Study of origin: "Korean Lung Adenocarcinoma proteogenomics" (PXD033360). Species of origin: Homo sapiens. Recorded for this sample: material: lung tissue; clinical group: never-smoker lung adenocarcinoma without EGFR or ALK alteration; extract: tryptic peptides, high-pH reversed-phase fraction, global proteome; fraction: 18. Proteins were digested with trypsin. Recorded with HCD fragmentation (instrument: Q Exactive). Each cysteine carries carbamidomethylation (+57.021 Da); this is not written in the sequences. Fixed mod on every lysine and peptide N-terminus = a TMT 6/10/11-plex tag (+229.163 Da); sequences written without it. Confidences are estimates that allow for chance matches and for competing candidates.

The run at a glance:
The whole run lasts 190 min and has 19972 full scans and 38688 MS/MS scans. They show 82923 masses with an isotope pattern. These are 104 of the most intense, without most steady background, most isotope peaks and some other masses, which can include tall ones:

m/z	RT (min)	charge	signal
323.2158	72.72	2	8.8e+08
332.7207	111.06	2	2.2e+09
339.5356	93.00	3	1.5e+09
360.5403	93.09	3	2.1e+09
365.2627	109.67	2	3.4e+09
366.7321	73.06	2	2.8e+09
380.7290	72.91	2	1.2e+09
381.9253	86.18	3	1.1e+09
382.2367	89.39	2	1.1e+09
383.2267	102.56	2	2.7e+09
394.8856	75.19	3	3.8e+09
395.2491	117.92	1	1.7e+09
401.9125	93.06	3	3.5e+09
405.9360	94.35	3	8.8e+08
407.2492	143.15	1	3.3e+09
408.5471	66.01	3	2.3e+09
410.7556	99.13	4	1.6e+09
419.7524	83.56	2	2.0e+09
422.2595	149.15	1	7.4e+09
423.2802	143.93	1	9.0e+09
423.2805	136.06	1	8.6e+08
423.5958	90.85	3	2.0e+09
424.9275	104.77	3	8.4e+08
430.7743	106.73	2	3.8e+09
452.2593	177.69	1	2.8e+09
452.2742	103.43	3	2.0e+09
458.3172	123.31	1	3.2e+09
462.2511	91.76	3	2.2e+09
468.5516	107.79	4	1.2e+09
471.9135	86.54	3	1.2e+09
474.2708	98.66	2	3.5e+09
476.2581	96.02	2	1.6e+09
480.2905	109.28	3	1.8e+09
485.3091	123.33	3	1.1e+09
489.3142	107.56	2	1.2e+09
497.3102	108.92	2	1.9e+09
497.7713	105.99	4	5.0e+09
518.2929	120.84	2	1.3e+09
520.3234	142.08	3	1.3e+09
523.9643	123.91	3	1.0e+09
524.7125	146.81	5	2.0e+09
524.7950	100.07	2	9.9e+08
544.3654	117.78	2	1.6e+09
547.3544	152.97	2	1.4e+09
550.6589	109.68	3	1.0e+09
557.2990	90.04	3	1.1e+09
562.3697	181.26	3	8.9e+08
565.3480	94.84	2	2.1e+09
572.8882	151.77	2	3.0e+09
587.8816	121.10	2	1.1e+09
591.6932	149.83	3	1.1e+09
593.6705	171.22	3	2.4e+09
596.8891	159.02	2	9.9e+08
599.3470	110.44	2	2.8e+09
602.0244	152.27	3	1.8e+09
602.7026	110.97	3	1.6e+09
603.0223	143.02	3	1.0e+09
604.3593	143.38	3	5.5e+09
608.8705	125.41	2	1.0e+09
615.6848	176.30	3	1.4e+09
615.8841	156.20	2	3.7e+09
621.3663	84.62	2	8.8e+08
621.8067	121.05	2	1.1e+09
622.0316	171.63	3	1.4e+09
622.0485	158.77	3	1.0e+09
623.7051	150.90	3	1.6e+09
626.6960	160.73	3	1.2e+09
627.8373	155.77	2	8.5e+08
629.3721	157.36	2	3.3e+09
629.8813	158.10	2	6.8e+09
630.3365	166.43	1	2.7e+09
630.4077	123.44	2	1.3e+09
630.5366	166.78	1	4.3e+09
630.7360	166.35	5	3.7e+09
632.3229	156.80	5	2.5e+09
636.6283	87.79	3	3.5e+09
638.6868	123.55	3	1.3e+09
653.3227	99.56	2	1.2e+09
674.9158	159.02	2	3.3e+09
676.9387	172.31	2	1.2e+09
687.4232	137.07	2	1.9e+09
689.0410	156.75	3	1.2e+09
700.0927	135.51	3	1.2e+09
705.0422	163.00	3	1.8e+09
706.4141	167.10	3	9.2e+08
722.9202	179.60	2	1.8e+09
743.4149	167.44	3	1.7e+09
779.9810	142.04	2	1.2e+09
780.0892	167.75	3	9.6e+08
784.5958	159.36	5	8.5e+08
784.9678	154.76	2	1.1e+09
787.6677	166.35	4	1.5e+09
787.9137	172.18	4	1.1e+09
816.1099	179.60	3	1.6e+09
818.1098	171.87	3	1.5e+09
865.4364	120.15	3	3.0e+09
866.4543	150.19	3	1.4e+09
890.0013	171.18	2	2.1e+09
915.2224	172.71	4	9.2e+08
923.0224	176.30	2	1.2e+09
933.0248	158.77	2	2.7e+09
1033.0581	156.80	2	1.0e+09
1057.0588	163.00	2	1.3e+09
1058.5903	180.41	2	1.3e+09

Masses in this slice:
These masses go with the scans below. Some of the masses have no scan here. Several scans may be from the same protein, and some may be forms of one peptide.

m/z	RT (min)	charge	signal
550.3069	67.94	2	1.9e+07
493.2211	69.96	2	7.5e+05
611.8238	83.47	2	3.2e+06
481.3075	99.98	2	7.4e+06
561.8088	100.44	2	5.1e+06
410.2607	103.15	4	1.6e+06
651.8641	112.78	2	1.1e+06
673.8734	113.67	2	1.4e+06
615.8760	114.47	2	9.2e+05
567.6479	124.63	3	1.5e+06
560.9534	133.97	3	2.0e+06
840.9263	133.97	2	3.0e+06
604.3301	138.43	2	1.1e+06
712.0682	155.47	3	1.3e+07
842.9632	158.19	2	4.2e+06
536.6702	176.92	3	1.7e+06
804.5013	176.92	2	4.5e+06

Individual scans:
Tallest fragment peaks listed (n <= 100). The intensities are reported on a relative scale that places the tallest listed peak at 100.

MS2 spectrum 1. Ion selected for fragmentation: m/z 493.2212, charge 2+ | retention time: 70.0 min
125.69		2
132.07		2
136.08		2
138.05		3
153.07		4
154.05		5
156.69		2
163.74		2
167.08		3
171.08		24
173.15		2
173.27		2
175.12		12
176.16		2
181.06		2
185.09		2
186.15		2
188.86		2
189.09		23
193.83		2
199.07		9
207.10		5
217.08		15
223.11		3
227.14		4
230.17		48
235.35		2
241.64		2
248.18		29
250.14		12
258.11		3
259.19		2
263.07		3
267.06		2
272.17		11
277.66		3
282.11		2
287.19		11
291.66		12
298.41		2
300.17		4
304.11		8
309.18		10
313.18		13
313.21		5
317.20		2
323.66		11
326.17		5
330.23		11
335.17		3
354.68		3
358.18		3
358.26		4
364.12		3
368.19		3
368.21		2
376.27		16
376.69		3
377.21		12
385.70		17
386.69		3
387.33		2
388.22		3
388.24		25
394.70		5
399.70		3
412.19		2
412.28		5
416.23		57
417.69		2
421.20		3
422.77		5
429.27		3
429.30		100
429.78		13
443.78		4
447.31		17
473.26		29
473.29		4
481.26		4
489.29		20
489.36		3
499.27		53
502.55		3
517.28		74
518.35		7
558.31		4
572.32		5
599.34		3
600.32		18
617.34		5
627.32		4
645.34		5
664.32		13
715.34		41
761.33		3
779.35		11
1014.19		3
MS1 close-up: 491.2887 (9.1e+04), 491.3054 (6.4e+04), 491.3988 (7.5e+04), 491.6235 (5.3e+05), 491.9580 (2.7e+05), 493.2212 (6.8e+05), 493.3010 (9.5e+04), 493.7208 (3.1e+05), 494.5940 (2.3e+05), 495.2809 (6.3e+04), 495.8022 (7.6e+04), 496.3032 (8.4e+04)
Call: GETM(+15.99)DTS (confidence 0.95)
Protein: RuvB-like 2 (RUVBL2, Q9Y230)
Ions assigned:
mz,ion
207.10,y2+ +TS
287.19,b1+ +G
416.23,b2+ +E
517.28,b3+ +T
664.32,b4+ +M(+15.99)
779.35,b5+ +D
189.09,y2-H2O+
304.11,y3-H2O+
499.27,b3-H2O+
600.32,b4-CH4SO+
715.34,b5-CH4SO+
761.33,b5-H2O+
259.19,a1+
388.24,a2+
489.29,a3+
364.12,int. TM(+15.99)D
230.17,whole tag

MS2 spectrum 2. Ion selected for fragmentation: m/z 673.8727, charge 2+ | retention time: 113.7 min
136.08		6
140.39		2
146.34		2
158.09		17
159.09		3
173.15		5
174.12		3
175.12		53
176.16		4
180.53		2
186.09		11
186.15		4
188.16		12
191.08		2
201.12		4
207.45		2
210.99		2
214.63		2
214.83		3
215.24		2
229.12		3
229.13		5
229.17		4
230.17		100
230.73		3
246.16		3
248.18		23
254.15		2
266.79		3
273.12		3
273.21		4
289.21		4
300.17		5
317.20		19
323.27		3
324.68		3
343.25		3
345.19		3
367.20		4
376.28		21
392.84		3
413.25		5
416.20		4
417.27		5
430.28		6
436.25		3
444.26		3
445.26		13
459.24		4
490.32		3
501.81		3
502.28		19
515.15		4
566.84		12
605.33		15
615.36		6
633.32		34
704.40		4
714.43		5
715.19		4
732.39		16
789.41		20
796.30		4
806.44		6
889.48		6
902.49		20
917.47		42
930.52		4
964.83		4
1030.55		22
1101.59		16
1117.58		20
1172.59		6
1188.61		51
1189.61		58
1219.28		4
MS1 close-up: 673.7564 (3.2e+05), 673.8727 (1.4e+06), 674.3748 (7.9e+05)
Call: SQGMVGQLAAR (confidence 0.99)
Protein: RuvB-like 2 (RUVBL2, Q9Y230)
Ions assigned:
mz,ion
175.12,y1+ +R
246.16,y2+ +A
430.28,y4+ +LA
615.36,y6+ +GQ
714.43,y7+ +V
902.49,y9+ +GM
317.20,b1+ +S
445.26,b2+ +Q
502.28,b3+ +G
633.32,b4+ +M
732.39,b5+ +V
789.41,b6+ +G
917.47,b7+ +Q
1030.55,b8+ +L
1101.59,b9+ +A
158.09,y1-NH3+
229.13,y2-NH3+
300.17,y3-NH3+
413.25,y4-NH3+
289.21,a1+
417.27,a2+
605.33,a4+
704.40,a5+
889.48,a7+
186.09,int. QG
416.20,int. QGMV
230.17,whole tag

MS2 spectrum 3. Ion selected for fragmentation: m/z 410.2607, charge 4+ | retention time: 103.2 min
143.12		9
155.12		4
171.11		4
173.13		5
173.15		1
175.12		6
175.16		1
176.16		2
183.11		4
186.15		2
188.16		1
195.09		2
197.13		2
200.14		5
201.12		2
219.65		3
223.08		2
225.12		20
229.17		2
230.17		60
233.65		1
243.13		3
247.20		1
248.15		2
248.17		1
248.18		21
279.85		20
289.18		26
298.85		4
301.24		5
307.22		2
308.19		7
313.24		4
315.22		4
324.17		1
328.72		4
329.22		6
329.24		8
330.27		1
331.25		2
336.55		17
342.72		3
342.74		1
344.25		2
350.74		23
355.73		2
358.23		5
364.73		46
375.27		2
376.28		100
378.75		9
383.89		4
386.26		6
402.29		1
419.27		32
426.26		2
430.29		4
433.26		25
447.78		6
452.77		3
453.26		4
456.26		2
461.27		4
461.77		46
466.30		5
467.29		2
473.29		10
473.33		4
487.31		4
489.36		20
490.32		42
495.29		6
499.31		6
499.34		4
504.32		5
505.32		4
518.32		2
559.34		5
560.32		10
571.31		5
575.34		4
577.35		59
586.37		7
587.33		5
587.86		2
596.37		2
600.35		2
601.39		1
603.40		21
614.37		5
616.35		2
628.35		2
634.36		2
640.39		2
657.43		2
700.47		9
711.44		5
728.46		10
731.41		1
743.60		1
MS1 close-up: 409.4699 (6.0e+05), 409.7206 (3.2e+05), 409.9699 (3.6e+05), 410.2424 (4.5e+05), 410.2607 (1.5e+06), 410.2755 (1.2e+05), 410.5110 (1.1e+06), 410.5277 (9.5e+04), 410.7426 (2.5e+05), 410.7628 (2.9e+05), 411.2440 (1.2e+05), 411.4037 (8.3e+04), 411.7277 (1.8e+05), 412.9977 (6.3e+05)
Call: RGLTAHGINIK (confidence 0.99)
Protein: Probable cysteine--tRNA ligase, mitochondrial (CARS2, Q9HA77)
Ions assigned:
mz,ion
376.28,y1+ +K
489.36,y2+ +I
603.40,y3+ +N
657.43,b4+
329.22,b4++
728.46,b5+ +A
364.73,b5++
433.26,b6++ +H
289.18,b6+++
461.77,b7++ +G
308.19,b7+++
518.32,b8++ +I
575.34,b9++ +N
383.89,b9+++
586.37,y3-NH3+
426.26,b2-NH3+
640.39,b4-NH3+
711.44,b5-NH3+
355.73,b5-H2O++
452.77,b7-H2O++
453.26,b7-NH3++
700.47,a5+
230.17,whole tag

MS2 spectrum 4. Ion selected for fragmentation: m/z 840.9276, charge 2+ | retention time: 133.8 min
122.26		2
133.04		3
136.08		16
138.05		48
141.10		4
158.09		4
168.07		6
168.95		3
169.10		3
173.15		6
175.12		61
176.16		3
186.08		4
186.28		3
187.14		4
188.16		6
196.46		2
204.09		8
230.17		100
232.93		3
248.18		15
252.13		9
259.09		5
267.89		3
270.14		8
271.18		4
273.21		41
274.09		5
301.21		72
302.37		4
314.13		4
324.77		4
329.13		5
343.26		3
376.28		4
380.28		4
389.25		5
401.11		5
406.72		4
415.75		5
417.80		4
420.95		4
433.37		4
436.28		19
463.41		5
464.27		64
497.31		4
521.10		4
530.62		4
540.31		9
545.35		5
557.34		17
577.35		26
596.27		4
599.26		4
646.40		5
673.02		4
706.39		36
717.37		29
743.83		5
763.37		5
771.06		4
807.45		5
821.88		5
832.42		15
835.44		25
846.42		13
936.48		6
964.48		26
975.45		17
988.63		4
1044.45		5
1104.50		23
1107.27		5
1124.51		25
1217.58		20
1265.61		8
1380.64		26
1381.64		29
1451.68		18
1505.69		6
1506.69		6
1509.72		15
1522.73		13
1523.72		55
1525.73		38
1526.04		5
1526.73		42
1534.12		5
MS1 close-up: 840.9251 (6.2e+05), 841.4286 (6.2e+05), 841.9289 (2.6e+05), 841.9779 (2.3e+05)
Call: AYLEEECPATLR (confidence 0.99)
Protein: Zinc-alpha-2-glycoprotein (AZGP1, P25311)
Ions assigned:
mz,ion
175.12,y1+ +R
389.25,y3+ +TL
557.34,y5+ +PA
717.37,y6+ +C
846.42,y7+ +E
975.45,y8+ +E
1104.50,y9+ +E
1217.58,y10+ +L
1380.64,y11+ +Y
301.21,b1+ +A
464.27,b2+ +Y
577.35,b3+ +L
706.39,b4+ +E
835.44,b5+ +E
964.48,b6+ +E
1124.51,b7+ +C
158.09,y1-NH3+
271.18,y2-NH3+
540.31,y5-NH3+
273.21,a1+
436.28,a2+
807.45,a5+
936.48,a6+
832.42,precursor-NH3++
141.10,int. PA-CO
169.10,int. PA
252.13,int. PAT-H2O
259.09,int. EE
270.14,int. PAT
329.13,int. CPA
133.04,imm C(cam)
136.08,imm Y
230.17,whole tag
1381.64,y11+ isotope

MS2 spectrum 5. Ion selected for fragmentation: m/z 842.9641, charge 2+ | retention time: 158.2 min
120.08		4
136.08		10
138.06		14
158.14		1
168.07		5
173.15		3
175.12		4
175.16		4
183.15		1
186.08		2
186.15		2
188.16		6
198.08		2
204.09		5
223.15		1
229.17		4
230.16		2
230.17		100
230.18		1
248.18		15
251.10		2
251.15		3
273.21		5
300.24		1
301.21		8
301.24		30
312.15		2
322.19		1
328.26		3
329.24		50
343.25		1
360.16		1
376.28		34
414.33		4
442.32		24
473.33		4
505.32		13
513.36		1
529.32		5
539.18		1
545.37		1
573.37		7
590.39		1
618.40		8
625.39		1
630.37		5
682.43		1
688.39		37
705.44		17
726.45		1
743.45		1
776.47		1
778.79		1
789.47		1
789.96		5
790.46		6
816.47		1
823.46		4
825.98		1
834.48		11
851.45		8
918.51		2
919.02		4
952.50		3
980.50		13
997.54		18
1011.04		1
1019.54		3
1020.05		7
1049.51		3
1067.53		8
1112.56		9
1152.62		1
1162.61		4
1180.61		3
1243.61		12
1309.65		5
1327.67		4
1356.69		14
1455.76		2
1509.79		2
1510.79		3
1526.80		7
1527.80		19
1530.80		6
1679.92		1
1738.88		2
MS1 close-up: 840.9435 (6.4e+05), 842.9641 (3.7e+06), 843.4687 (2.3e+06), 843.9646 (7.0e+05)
Call: VIMDYESLEK (confidence 0.99)
Protein: Purine nucleoside phosphorylase (PNP, P00491)
Ions assigned:
mz,ion
376.28,y1+ +K
505.32,y2+ +E
618.40,y3+ +L
705.44,y4+ +S
834.48,y5+ +E
997.54,y6+ +Y
1112.56,y7+ +D
1243.61,y8+ +M
1356.69,y9+ +I
329.24,b1+ +V
442.32,b2+ +I
573.37,b3+ +M
688.39,b4+ +D
851.45,b5+ +Y
980.50,b6+ +E
1067.53,b7+ +S
1180.61,b8+ +L
1309.65,b9+ +E
816.47,y5-H2O+
1049.51,b7-H2O+
1162.61,b8-H2O+
301.24,a1+
414.33,a2+
545.37,a3+
823.46,a5+
952.50,a6+
1152.62,a8+
360.16,int. IMD
539.18,int. MDYE
136.08,imm Y
230.17,whole tag

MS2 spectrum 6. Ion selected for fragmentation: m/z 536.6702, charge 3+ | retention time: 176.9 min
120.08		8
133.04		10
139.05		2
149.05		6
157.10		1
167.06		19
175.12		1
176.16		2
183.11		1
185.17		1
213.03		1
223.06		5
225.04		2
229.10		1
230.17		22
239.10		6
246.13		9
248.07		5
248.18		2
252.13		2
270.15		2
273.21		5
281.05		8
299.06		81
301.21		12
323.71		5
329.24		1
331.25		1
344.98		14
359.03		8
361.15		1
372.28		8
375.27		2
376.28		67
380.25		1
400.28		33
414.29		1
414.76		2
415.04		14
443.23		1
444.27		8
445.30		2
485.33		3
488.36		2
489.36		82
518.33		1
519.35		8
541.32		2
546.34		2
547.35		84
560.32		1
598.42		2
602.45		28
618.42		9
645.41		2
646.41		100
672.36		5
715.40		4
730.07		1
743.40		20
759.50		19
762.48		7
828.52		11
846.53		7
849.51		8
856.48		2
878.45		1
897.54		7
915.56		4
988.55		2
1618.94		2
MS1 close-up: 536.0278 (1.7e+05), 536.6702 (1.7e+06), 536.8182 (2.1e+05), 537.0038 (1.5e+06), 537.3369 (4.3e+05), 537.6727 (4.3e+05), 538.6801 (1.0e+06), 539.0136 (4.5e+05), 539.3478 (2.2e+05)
Call: AVFVLSCLLK (confidence 0.99)
Protein: Sec1 family domain-containing protein 2 (SCFD2, Q8WU76)
Ions assigned:
mz,ion
376.28,y1+ +K
489.36,y2+ +L
602.45,y3+ +L
762.48,y4+ +C
849.51,y5+ +S
301.21,b1+ +A
400.28,b2+ +V
547.35,b3+ +F
646.41,b4+ +V
759.50,b5+ +L
846.53,b6+ +S
828.52,b6-H2O+
988.55,b7-H2O+
273.21,a1+
372.28,a2+
519.35,a3+
618.42,a4+
248.07,int. SC
361.15,int. LSC
120.08,imm F
133.04,imm C(cam)
230.17,whole tag

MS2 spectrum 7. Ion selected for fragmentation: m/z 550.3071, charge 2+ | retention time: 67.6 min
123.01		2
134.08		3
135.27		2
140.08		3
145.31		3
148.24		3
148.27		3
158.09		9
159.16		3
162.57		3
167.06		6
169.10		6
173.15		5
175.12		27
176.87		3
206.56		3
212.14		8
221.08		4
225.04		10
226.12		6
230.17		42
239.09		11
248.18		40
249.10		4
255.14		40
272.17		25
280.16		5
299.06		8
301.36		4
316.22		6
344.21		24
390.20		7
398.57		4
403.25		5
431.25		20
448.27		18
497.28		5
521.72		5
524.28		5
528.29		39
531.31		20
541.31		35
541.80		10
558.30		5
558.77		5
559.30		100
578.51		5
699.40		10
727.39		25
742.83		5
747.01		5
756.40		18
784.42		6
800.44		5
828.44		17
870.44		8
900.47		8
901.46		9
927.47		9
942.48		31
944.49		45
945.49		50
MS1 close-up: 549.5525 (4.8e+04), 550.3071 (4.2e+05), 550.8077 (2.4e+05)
Call: NSQPATPR (confidence 0.99)
Protein: Sterol 26-hydroxylase, mitochondrial (CYP27A1, Q02318)
Ions assigned:
mz,ion
175.12,y1+ +R
272.17,y2+ +P
541.31,y5+ +PAT
756.40,y7+ +SQ
344.21,b1+ +N
431.25,b2+ +S
559.30,b3+ +Q
727.39,b5+ +PA
828.44,b6+ +T
158.09,y1-NH3+
255.14,y2-NH3+
524.28,y5-NH3+
316.22,a1+
403.25,a2+
531.31,a3+
699.40,a5+
541.80,precursor-NH3++
169.10,int. PA
226.12,int. QP
230.17,whole tag

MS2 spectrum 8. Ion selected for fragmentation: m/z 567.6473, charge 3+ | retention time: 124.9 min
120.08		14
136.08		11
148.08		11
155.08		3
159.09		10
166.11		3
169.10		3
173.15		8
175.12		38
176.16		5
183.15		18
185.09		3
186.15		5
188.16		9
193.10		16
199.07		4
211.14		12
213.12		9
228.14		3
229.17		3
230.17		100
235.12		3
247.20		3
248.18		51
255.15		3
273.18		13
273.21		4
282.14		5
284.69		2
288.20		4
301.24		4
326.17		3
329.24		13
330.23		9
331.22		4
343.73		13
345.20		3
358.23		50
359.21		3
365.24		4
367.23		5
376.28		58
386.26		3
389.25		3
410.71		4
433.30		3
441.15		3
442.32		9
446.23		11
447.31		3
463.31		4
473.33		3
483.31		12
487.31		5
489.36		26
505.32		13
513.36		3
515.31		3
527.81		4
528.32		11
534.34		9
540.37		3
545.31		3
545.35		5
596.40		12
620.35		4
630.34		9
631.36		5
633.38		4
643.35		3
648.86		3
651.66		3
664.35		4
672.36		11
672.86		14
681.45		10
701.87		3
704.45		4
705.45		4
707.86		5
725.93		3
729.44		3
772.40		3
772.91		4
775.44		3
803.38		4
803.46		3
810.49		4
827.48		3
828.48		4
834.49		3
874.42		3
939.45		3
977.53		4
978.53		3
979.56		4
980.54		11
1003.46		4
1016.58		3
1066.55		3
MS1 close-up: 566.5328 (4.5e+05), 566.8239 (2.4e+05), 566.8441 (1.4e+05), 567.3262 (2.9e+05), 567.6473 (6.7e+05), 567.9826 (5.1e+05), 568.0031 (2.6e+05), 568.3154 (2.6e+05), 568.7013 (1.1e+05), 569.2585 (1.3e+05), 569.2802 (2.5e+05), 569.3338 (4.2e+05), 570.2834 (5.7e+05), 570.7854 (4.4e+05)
Call: QPLLEACDTLRR (confidence 0.99)
Protein: Probable cysteine--tRNA ligase, mitochondrial (CARS2, Q9HA77)
Ions assigned:
mz,ion
175.12,y1+ +R
331.22,y2+ +R
166.11,y2++
545.35,y4+ +TL
273.18,y4++
410.71,y6++ +CD
446.23,y7++ +A
672.36,y11++
358.23,b1+ +Q
681.45,b4+ +PLL
810.49,b5+ +E
528.32,y4-NH3+
643.35,y5-NH3+
803.38,y6-NH3+
874.42,y7-NH3+
1003.46,y8-NH3+
330.23,a1+
540.37,a3+
230.17,whole tag
672.86,y11++ isotope

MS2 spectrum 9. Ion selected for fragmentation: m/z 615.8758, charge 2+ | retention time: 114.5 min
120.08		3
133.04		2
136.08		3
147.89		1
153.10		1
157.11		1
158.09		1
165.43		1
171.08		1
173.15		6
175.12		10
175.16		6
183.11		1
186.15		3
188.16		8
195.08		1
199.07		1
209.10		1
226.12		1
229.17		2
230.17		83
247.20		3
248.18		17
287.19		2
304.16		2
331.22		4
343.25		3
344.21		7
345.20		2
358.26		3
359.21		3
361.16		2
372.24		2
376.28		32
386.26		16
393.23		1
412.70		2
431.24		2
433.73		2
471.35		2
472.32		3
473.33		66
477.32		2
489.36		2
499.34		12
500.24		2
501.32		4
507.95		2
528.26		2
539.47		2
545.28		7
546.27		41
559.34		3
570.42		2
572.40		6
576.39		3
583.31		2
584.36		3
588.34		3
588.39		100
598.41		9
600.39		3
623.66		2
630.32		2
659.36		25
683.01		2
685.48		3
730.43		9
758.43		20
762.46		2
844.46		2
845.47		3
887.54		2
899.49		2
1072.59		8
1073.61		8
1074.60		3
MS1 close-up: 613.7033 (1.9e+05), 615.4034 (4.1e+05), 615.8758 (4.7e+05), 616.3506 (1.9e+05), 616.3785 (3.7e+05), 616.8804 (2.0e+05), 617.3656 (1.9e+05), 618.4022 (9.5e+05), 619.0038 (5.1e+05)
Call: NSDLVPK (confidence 0.99)
Protein: R3H domain-containing protein 4 (R3HDM4, Q96D70)
Ions assigned:
mz,ion
376.28,y1+ +K
473.33,y2+ +P
572.40,y3+ +V
685.48,y4+ +L
887.54,y6+ +SD
344.21,b1+ +N
431.24,b2+ +S
546.27,b3+ +D
659.36,b4+ +L
758.43,b5+ +V
358.26,y1-H2O+
528.26,b3-H2O+
730.43,a5+
230.17,whole tag

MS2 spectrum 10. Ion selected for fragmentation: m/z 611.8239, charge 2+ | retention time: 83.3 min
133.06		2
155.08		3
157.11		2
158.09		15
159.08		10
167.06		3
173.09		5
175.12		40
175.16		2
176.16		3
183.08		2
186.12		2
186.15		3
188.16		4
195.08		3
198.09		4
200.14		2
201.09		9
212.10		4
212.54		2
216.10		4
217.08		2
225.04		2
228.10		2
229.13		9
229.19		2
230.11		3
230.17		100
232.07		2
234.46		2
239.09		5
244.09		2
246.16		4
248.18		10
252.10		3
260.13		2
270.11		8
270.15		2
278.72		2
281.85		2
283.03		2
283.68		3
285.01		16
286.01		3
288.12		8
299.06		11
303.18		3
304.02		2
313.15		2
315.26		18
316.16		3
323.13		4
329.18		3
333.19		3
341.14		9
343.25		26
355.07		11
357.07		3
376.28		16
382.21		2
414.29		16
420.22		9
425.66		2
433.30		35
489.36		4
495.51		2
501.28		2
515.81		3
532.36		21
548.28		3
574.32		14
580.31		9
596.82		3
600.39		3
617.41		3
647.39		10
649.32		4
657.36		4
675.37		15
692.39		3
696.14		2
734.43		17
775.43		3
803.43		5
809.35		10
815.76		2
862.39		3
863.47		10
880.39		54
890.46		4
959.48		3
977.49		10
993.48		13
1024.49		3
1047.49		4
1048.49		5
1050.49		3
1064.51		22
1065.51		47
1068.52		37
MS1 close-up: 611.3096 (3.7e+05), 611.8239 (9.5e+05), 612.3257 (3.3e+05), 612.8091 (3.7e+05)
Call: IACTQSSAR (confidence 0.99)
Protein: Inhibitor of nuclear factor kappa-B kinase subunit alpha (CHUK, O15111)
Ions assigned:
mz,ion
175.12,y1+ +R
246.16,y2+ +A
333.19,y3+ +S
420.22,y4+ +S
548.28,y5+ +Q
649.32,y6+ +T
809.35,y7+ +C
880.39,y8+ +A
343.25,b1+ +I
414.29,b2+ +A
574.32,b3+ +C
675.37,b4+ +T
803.43,b5+ +Q
890.46,b6+ +S
977.49,b7+ +S
157.11,y1-H2O+
158.09,y1-NH3+
229.13,y2-NH3+
316.16,y3-NH3+
862.39,y8-H2O+
657.36,b4-H2O+
959.48,b7-H2O+
315.26,a1+
775.43,a5+
230.17,whole tag

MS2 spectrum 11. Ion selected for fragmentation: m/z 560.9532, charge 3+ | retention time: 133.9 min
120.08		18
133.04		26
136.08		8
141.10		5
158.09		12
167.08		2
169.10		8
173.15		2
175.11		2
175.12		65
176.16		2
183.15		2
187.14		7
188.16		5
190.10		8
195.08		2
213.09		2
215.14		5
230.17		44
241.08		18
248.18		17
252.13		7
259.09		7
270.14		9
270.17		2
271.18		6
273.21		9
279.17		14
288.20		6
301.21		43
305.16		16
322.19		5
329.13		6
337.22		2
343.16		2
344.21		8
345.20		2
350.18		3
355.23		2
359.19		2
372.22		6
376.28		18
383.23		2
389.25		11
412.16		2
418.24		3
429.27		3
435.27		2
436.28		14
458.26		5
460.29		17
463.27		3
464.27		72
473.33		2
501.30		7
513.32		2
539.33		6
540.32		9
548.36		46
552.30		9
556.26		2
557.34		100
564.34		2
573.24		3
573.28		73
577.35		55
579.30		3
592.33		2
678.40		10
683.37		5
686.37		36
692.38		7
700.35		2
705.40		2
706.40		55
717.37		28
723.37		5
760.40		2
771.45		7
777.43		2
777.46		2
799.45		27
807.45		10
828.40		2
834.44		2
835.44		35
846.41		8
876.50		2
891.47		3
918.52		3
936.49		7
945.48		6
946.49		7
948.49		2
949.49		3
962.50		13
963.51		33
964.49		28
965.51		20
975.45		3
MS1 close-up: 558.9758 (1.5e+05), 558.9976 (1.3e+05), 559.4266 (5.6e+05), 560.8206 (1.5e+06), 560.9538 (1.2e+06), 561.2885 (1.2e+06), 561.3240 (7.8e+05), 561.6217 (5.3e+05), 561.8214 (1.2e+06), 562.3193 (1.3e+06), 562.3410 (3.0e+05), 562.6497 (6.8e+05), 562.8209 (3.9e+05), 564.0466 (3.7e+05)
Same neutral mass as scan 4, in a different charge state and at about the same time. Shared peaks include that scan's b5+, b6+, y1+, y3+, y5+, y6+, y7+ and y8+.
Call: AYLEEECPATLR (confidence 0.99)
Protein: Zinc-alpha-2-glycoprotein (AZGP1, P25311)
Ions assigned:
mz,ion
175.12,y1+ +R
288.20,y2+ +L
389.25,y3+ +T
460.29,y4+ +A
557.34,y5+ +P
279.17,y5++
717.37,y6+ +C
359.19,y6++
846.41,y7+ +E
975.45,y8+ +E
301.21,b1+ +A
464.27,b2+ +Y
577.35,b3+ +L
706.40,b4+ +E
835.44,b5+ +E
964.49,b6+ +E
158.09,y1-NH3+
271.18,y2-NH3+
372.22,y3-NH3+
539.33,y5-H2O+
540.32,y5-NH3+
270.17,y5-H2O++
700.35,y6-NH3+
350.18,y6-H2O++
828.40,y7-H2O+
273.21,a1+
436.28,a2+
678.40,a4+
807.45,a5+
936.49,a6+
141.10,int. PA-CO
169.10,int. PA
187.14,int. TL-CO
215.14,int. TL
241.08,int. EE-H2O
252.13,int. PAT-H2O
259.09,int. EE
270.14,int. PAT
329.13,int. CPA
383.23,int. PATL
133.04,imm C(cam)
136.08,imm Y
230.17,whole tag
Apparently also in the isolation window: NNDLLFR [z=2] - y2+ 322.19, y3+ 435.27, b2+ 458.26, y4+ 548.36, b3+ 573.28, b4+ 686.37, y6+ 777.43, b5+ 799.45

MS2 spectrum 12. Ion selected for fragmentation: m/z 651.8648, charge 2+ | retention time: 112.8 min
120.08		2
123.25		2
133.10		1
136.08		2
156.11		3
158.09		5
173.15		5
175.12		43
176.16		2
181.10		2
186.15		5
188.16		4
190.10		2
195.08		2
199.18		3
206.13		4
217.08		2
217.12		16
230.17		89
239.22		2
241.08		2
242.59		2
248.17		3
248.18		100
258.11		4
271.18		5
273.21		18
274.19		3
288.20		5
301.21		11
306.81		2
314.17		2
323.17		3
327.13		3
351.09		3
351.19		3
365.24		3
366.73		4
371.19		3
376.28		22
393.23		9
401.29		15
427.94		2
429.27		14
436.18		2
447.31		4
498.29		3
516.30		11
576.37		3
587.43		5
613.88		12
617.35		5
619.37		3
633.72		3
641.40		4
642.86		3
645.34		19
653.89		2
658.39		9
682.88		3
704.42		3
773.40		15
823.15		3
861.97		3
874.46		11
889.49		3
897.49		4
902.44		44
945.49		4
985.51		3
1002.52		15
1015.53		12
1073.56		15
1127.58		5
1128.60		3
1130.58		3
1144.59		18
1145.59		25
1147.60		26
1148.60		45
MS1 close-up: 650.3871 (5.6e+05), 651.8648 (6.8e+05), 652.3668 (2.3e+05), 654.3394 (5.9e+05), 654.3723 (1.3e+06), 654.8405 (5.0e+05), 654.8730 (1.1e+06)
Call: AGASEQELLR (confidence 0.99)
Protein: Molybdenum cofactor biosynthesis protein 1 (MOCS1, Q9NZB8)
Ions assigned:
mz,ion
175.12,y1+ +R
288.20,y2+ +L
401.29,y3+ +L
658.39,y5+ +QE
874.46,y7+ +SE
945.49,y8+ +A
1002.52,y9+ +G
301.21,b1+ +A
429.27,b3+ +GA
516.30,b4+ +S
645.34,b5+ +E
773.40,b6+ +Q
902.44,b7+ +E
1015.53,b8+ +L
1128.60,b9+ +L
158.09,y1-NH3+
271.18,y2-NH3+
498.29,b4-H2O+
273.21,a1+
617.35,a5+
642.86,precursor-H2O++
371.19,int. QEL
230.17,whole tag

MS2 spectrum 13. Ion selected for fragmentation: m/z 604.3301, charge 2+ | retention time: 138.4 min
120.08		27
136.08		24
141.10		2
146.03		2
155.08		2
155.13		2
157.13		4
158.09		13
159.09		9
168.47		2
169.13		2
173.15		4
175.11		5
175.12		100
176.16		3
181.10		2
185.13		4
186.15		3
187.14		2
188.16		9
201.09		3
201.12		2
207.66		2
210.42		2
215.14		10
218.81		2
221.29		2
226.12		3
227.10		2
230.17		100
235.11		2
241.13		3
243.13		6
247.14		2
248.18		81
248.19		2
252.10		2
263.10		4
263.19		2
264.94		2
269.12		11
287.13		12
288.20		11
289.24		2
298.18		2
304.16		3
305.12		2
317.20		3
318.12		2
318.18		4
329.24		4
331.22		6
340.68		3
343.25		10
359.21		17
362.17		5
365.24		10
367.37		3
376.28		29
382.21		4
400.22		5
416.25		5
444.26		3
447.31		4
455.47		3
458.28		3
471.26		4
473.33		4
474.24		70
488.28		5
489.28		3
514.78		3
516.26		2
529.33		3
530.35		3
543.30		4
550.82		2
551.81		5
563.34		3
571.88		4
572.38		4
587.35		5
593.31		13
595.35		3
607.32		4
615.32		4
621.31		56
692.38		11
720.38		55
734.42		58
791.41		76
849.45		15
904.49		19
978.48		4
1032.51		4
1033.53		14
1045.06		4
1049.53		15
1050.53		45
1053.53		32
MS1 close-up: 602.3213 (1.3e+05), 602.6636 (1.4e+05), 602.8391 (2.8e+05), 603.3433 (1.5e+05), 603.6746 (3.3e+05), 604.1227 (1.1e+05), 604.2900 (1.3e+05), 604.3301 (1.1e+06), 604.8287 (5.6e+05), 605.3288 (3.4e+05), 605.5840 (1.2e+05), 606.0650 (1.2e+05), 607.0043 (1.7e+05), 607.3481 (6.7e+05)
Call: EDFVALER (confidence 0.99)
Protein: Ribonuclease H1 (RNASEH1, O60930)
Ions assigned:
mz,ion
175.12,y1+ +R
304.16,y2+ +E
488.28,y4+ +AL
587.35,y5+ +V
734.42,y6+ +F
849.45,y7+ +D
359.21,b1+ +E
474.24,b2+ +D
621.31,b3+ +F
720.38,b4+ +V
791.41,b5+ +A
904.49,b6+ +L
158.09,y1-NH3+
287.13,y2-NH3+
400.22,y3-NH3+
471.26,y4-NH3+
331.22,a1+
593.31,a3+
692.38,a4+
157.13,int. AL-CO
185.13,int. AL
215.14,int. LE-CO
235.11,int. DF-CO
243.13,int. LE
247.14,int. FV
263.10,int. DF
318.18,int. FVA
362.17,int. DFV
120.08,imm F
230.17,whole tag

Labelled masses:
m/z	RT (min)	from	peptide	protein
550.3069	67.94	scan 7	NSQPATPR	CYP27A1
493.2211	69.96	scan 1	GETM(+15.99)DTS	RUVBL2
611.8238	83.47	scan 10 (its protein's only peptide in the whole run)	IACTQSSAR	CHUK (rests on one peptide)
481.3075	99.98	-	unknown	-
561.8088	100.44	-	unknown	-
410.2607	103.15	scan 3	RGLTAHGINIK	CARS2
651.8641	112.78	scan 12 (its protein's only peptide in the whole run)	AGASEQELLR	MOCS1 (rests on one peptide)
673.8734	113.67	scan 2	SQGMVGQLAAR	RUVBL2
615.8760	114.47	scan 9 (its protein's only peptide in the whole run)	NSDLVPK	R3HDM4 (rests on one peptide)
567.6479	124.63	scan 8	QPLLEACDTLRR	CARS2
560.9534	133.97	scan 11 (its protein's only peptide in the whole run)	AYLEEECPATLR	AZGP1 (rests on one peptide)
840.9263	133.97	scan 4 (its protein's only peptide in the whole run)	AYLEEECPATLR	AZGP1 (rests on one peptide)
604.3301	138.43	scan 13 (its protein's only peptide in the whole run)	EDFVALER	RNASEH1 (rests on one peptide)
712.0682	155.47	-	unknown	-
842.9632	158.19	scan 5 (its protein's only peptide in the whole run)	VIMDYESLEK	PNP (rests on one peptide)
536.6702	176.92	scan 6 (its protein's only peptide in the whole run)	AVFVLSCLLK	SCFD2 (rests on one peptide)
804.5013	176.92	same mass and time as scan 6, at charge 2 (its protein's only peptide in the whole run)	AVFVLSCLLK	SCFD2 (rests on one peptide)

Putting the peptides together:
- Scans 1 and 2: 2 peptides of RuvB-like 2 (RUVBL2, Q9Y230). These scans cover residues 43-53 and 457-463 of its 463 residues.
- Scans 3 and 8: 2 peptides of Probable cysteine--tRNA ligase, mitochondrial (CARS2, Q9HA77). These scans cover residues 520-541 of its 564 residues.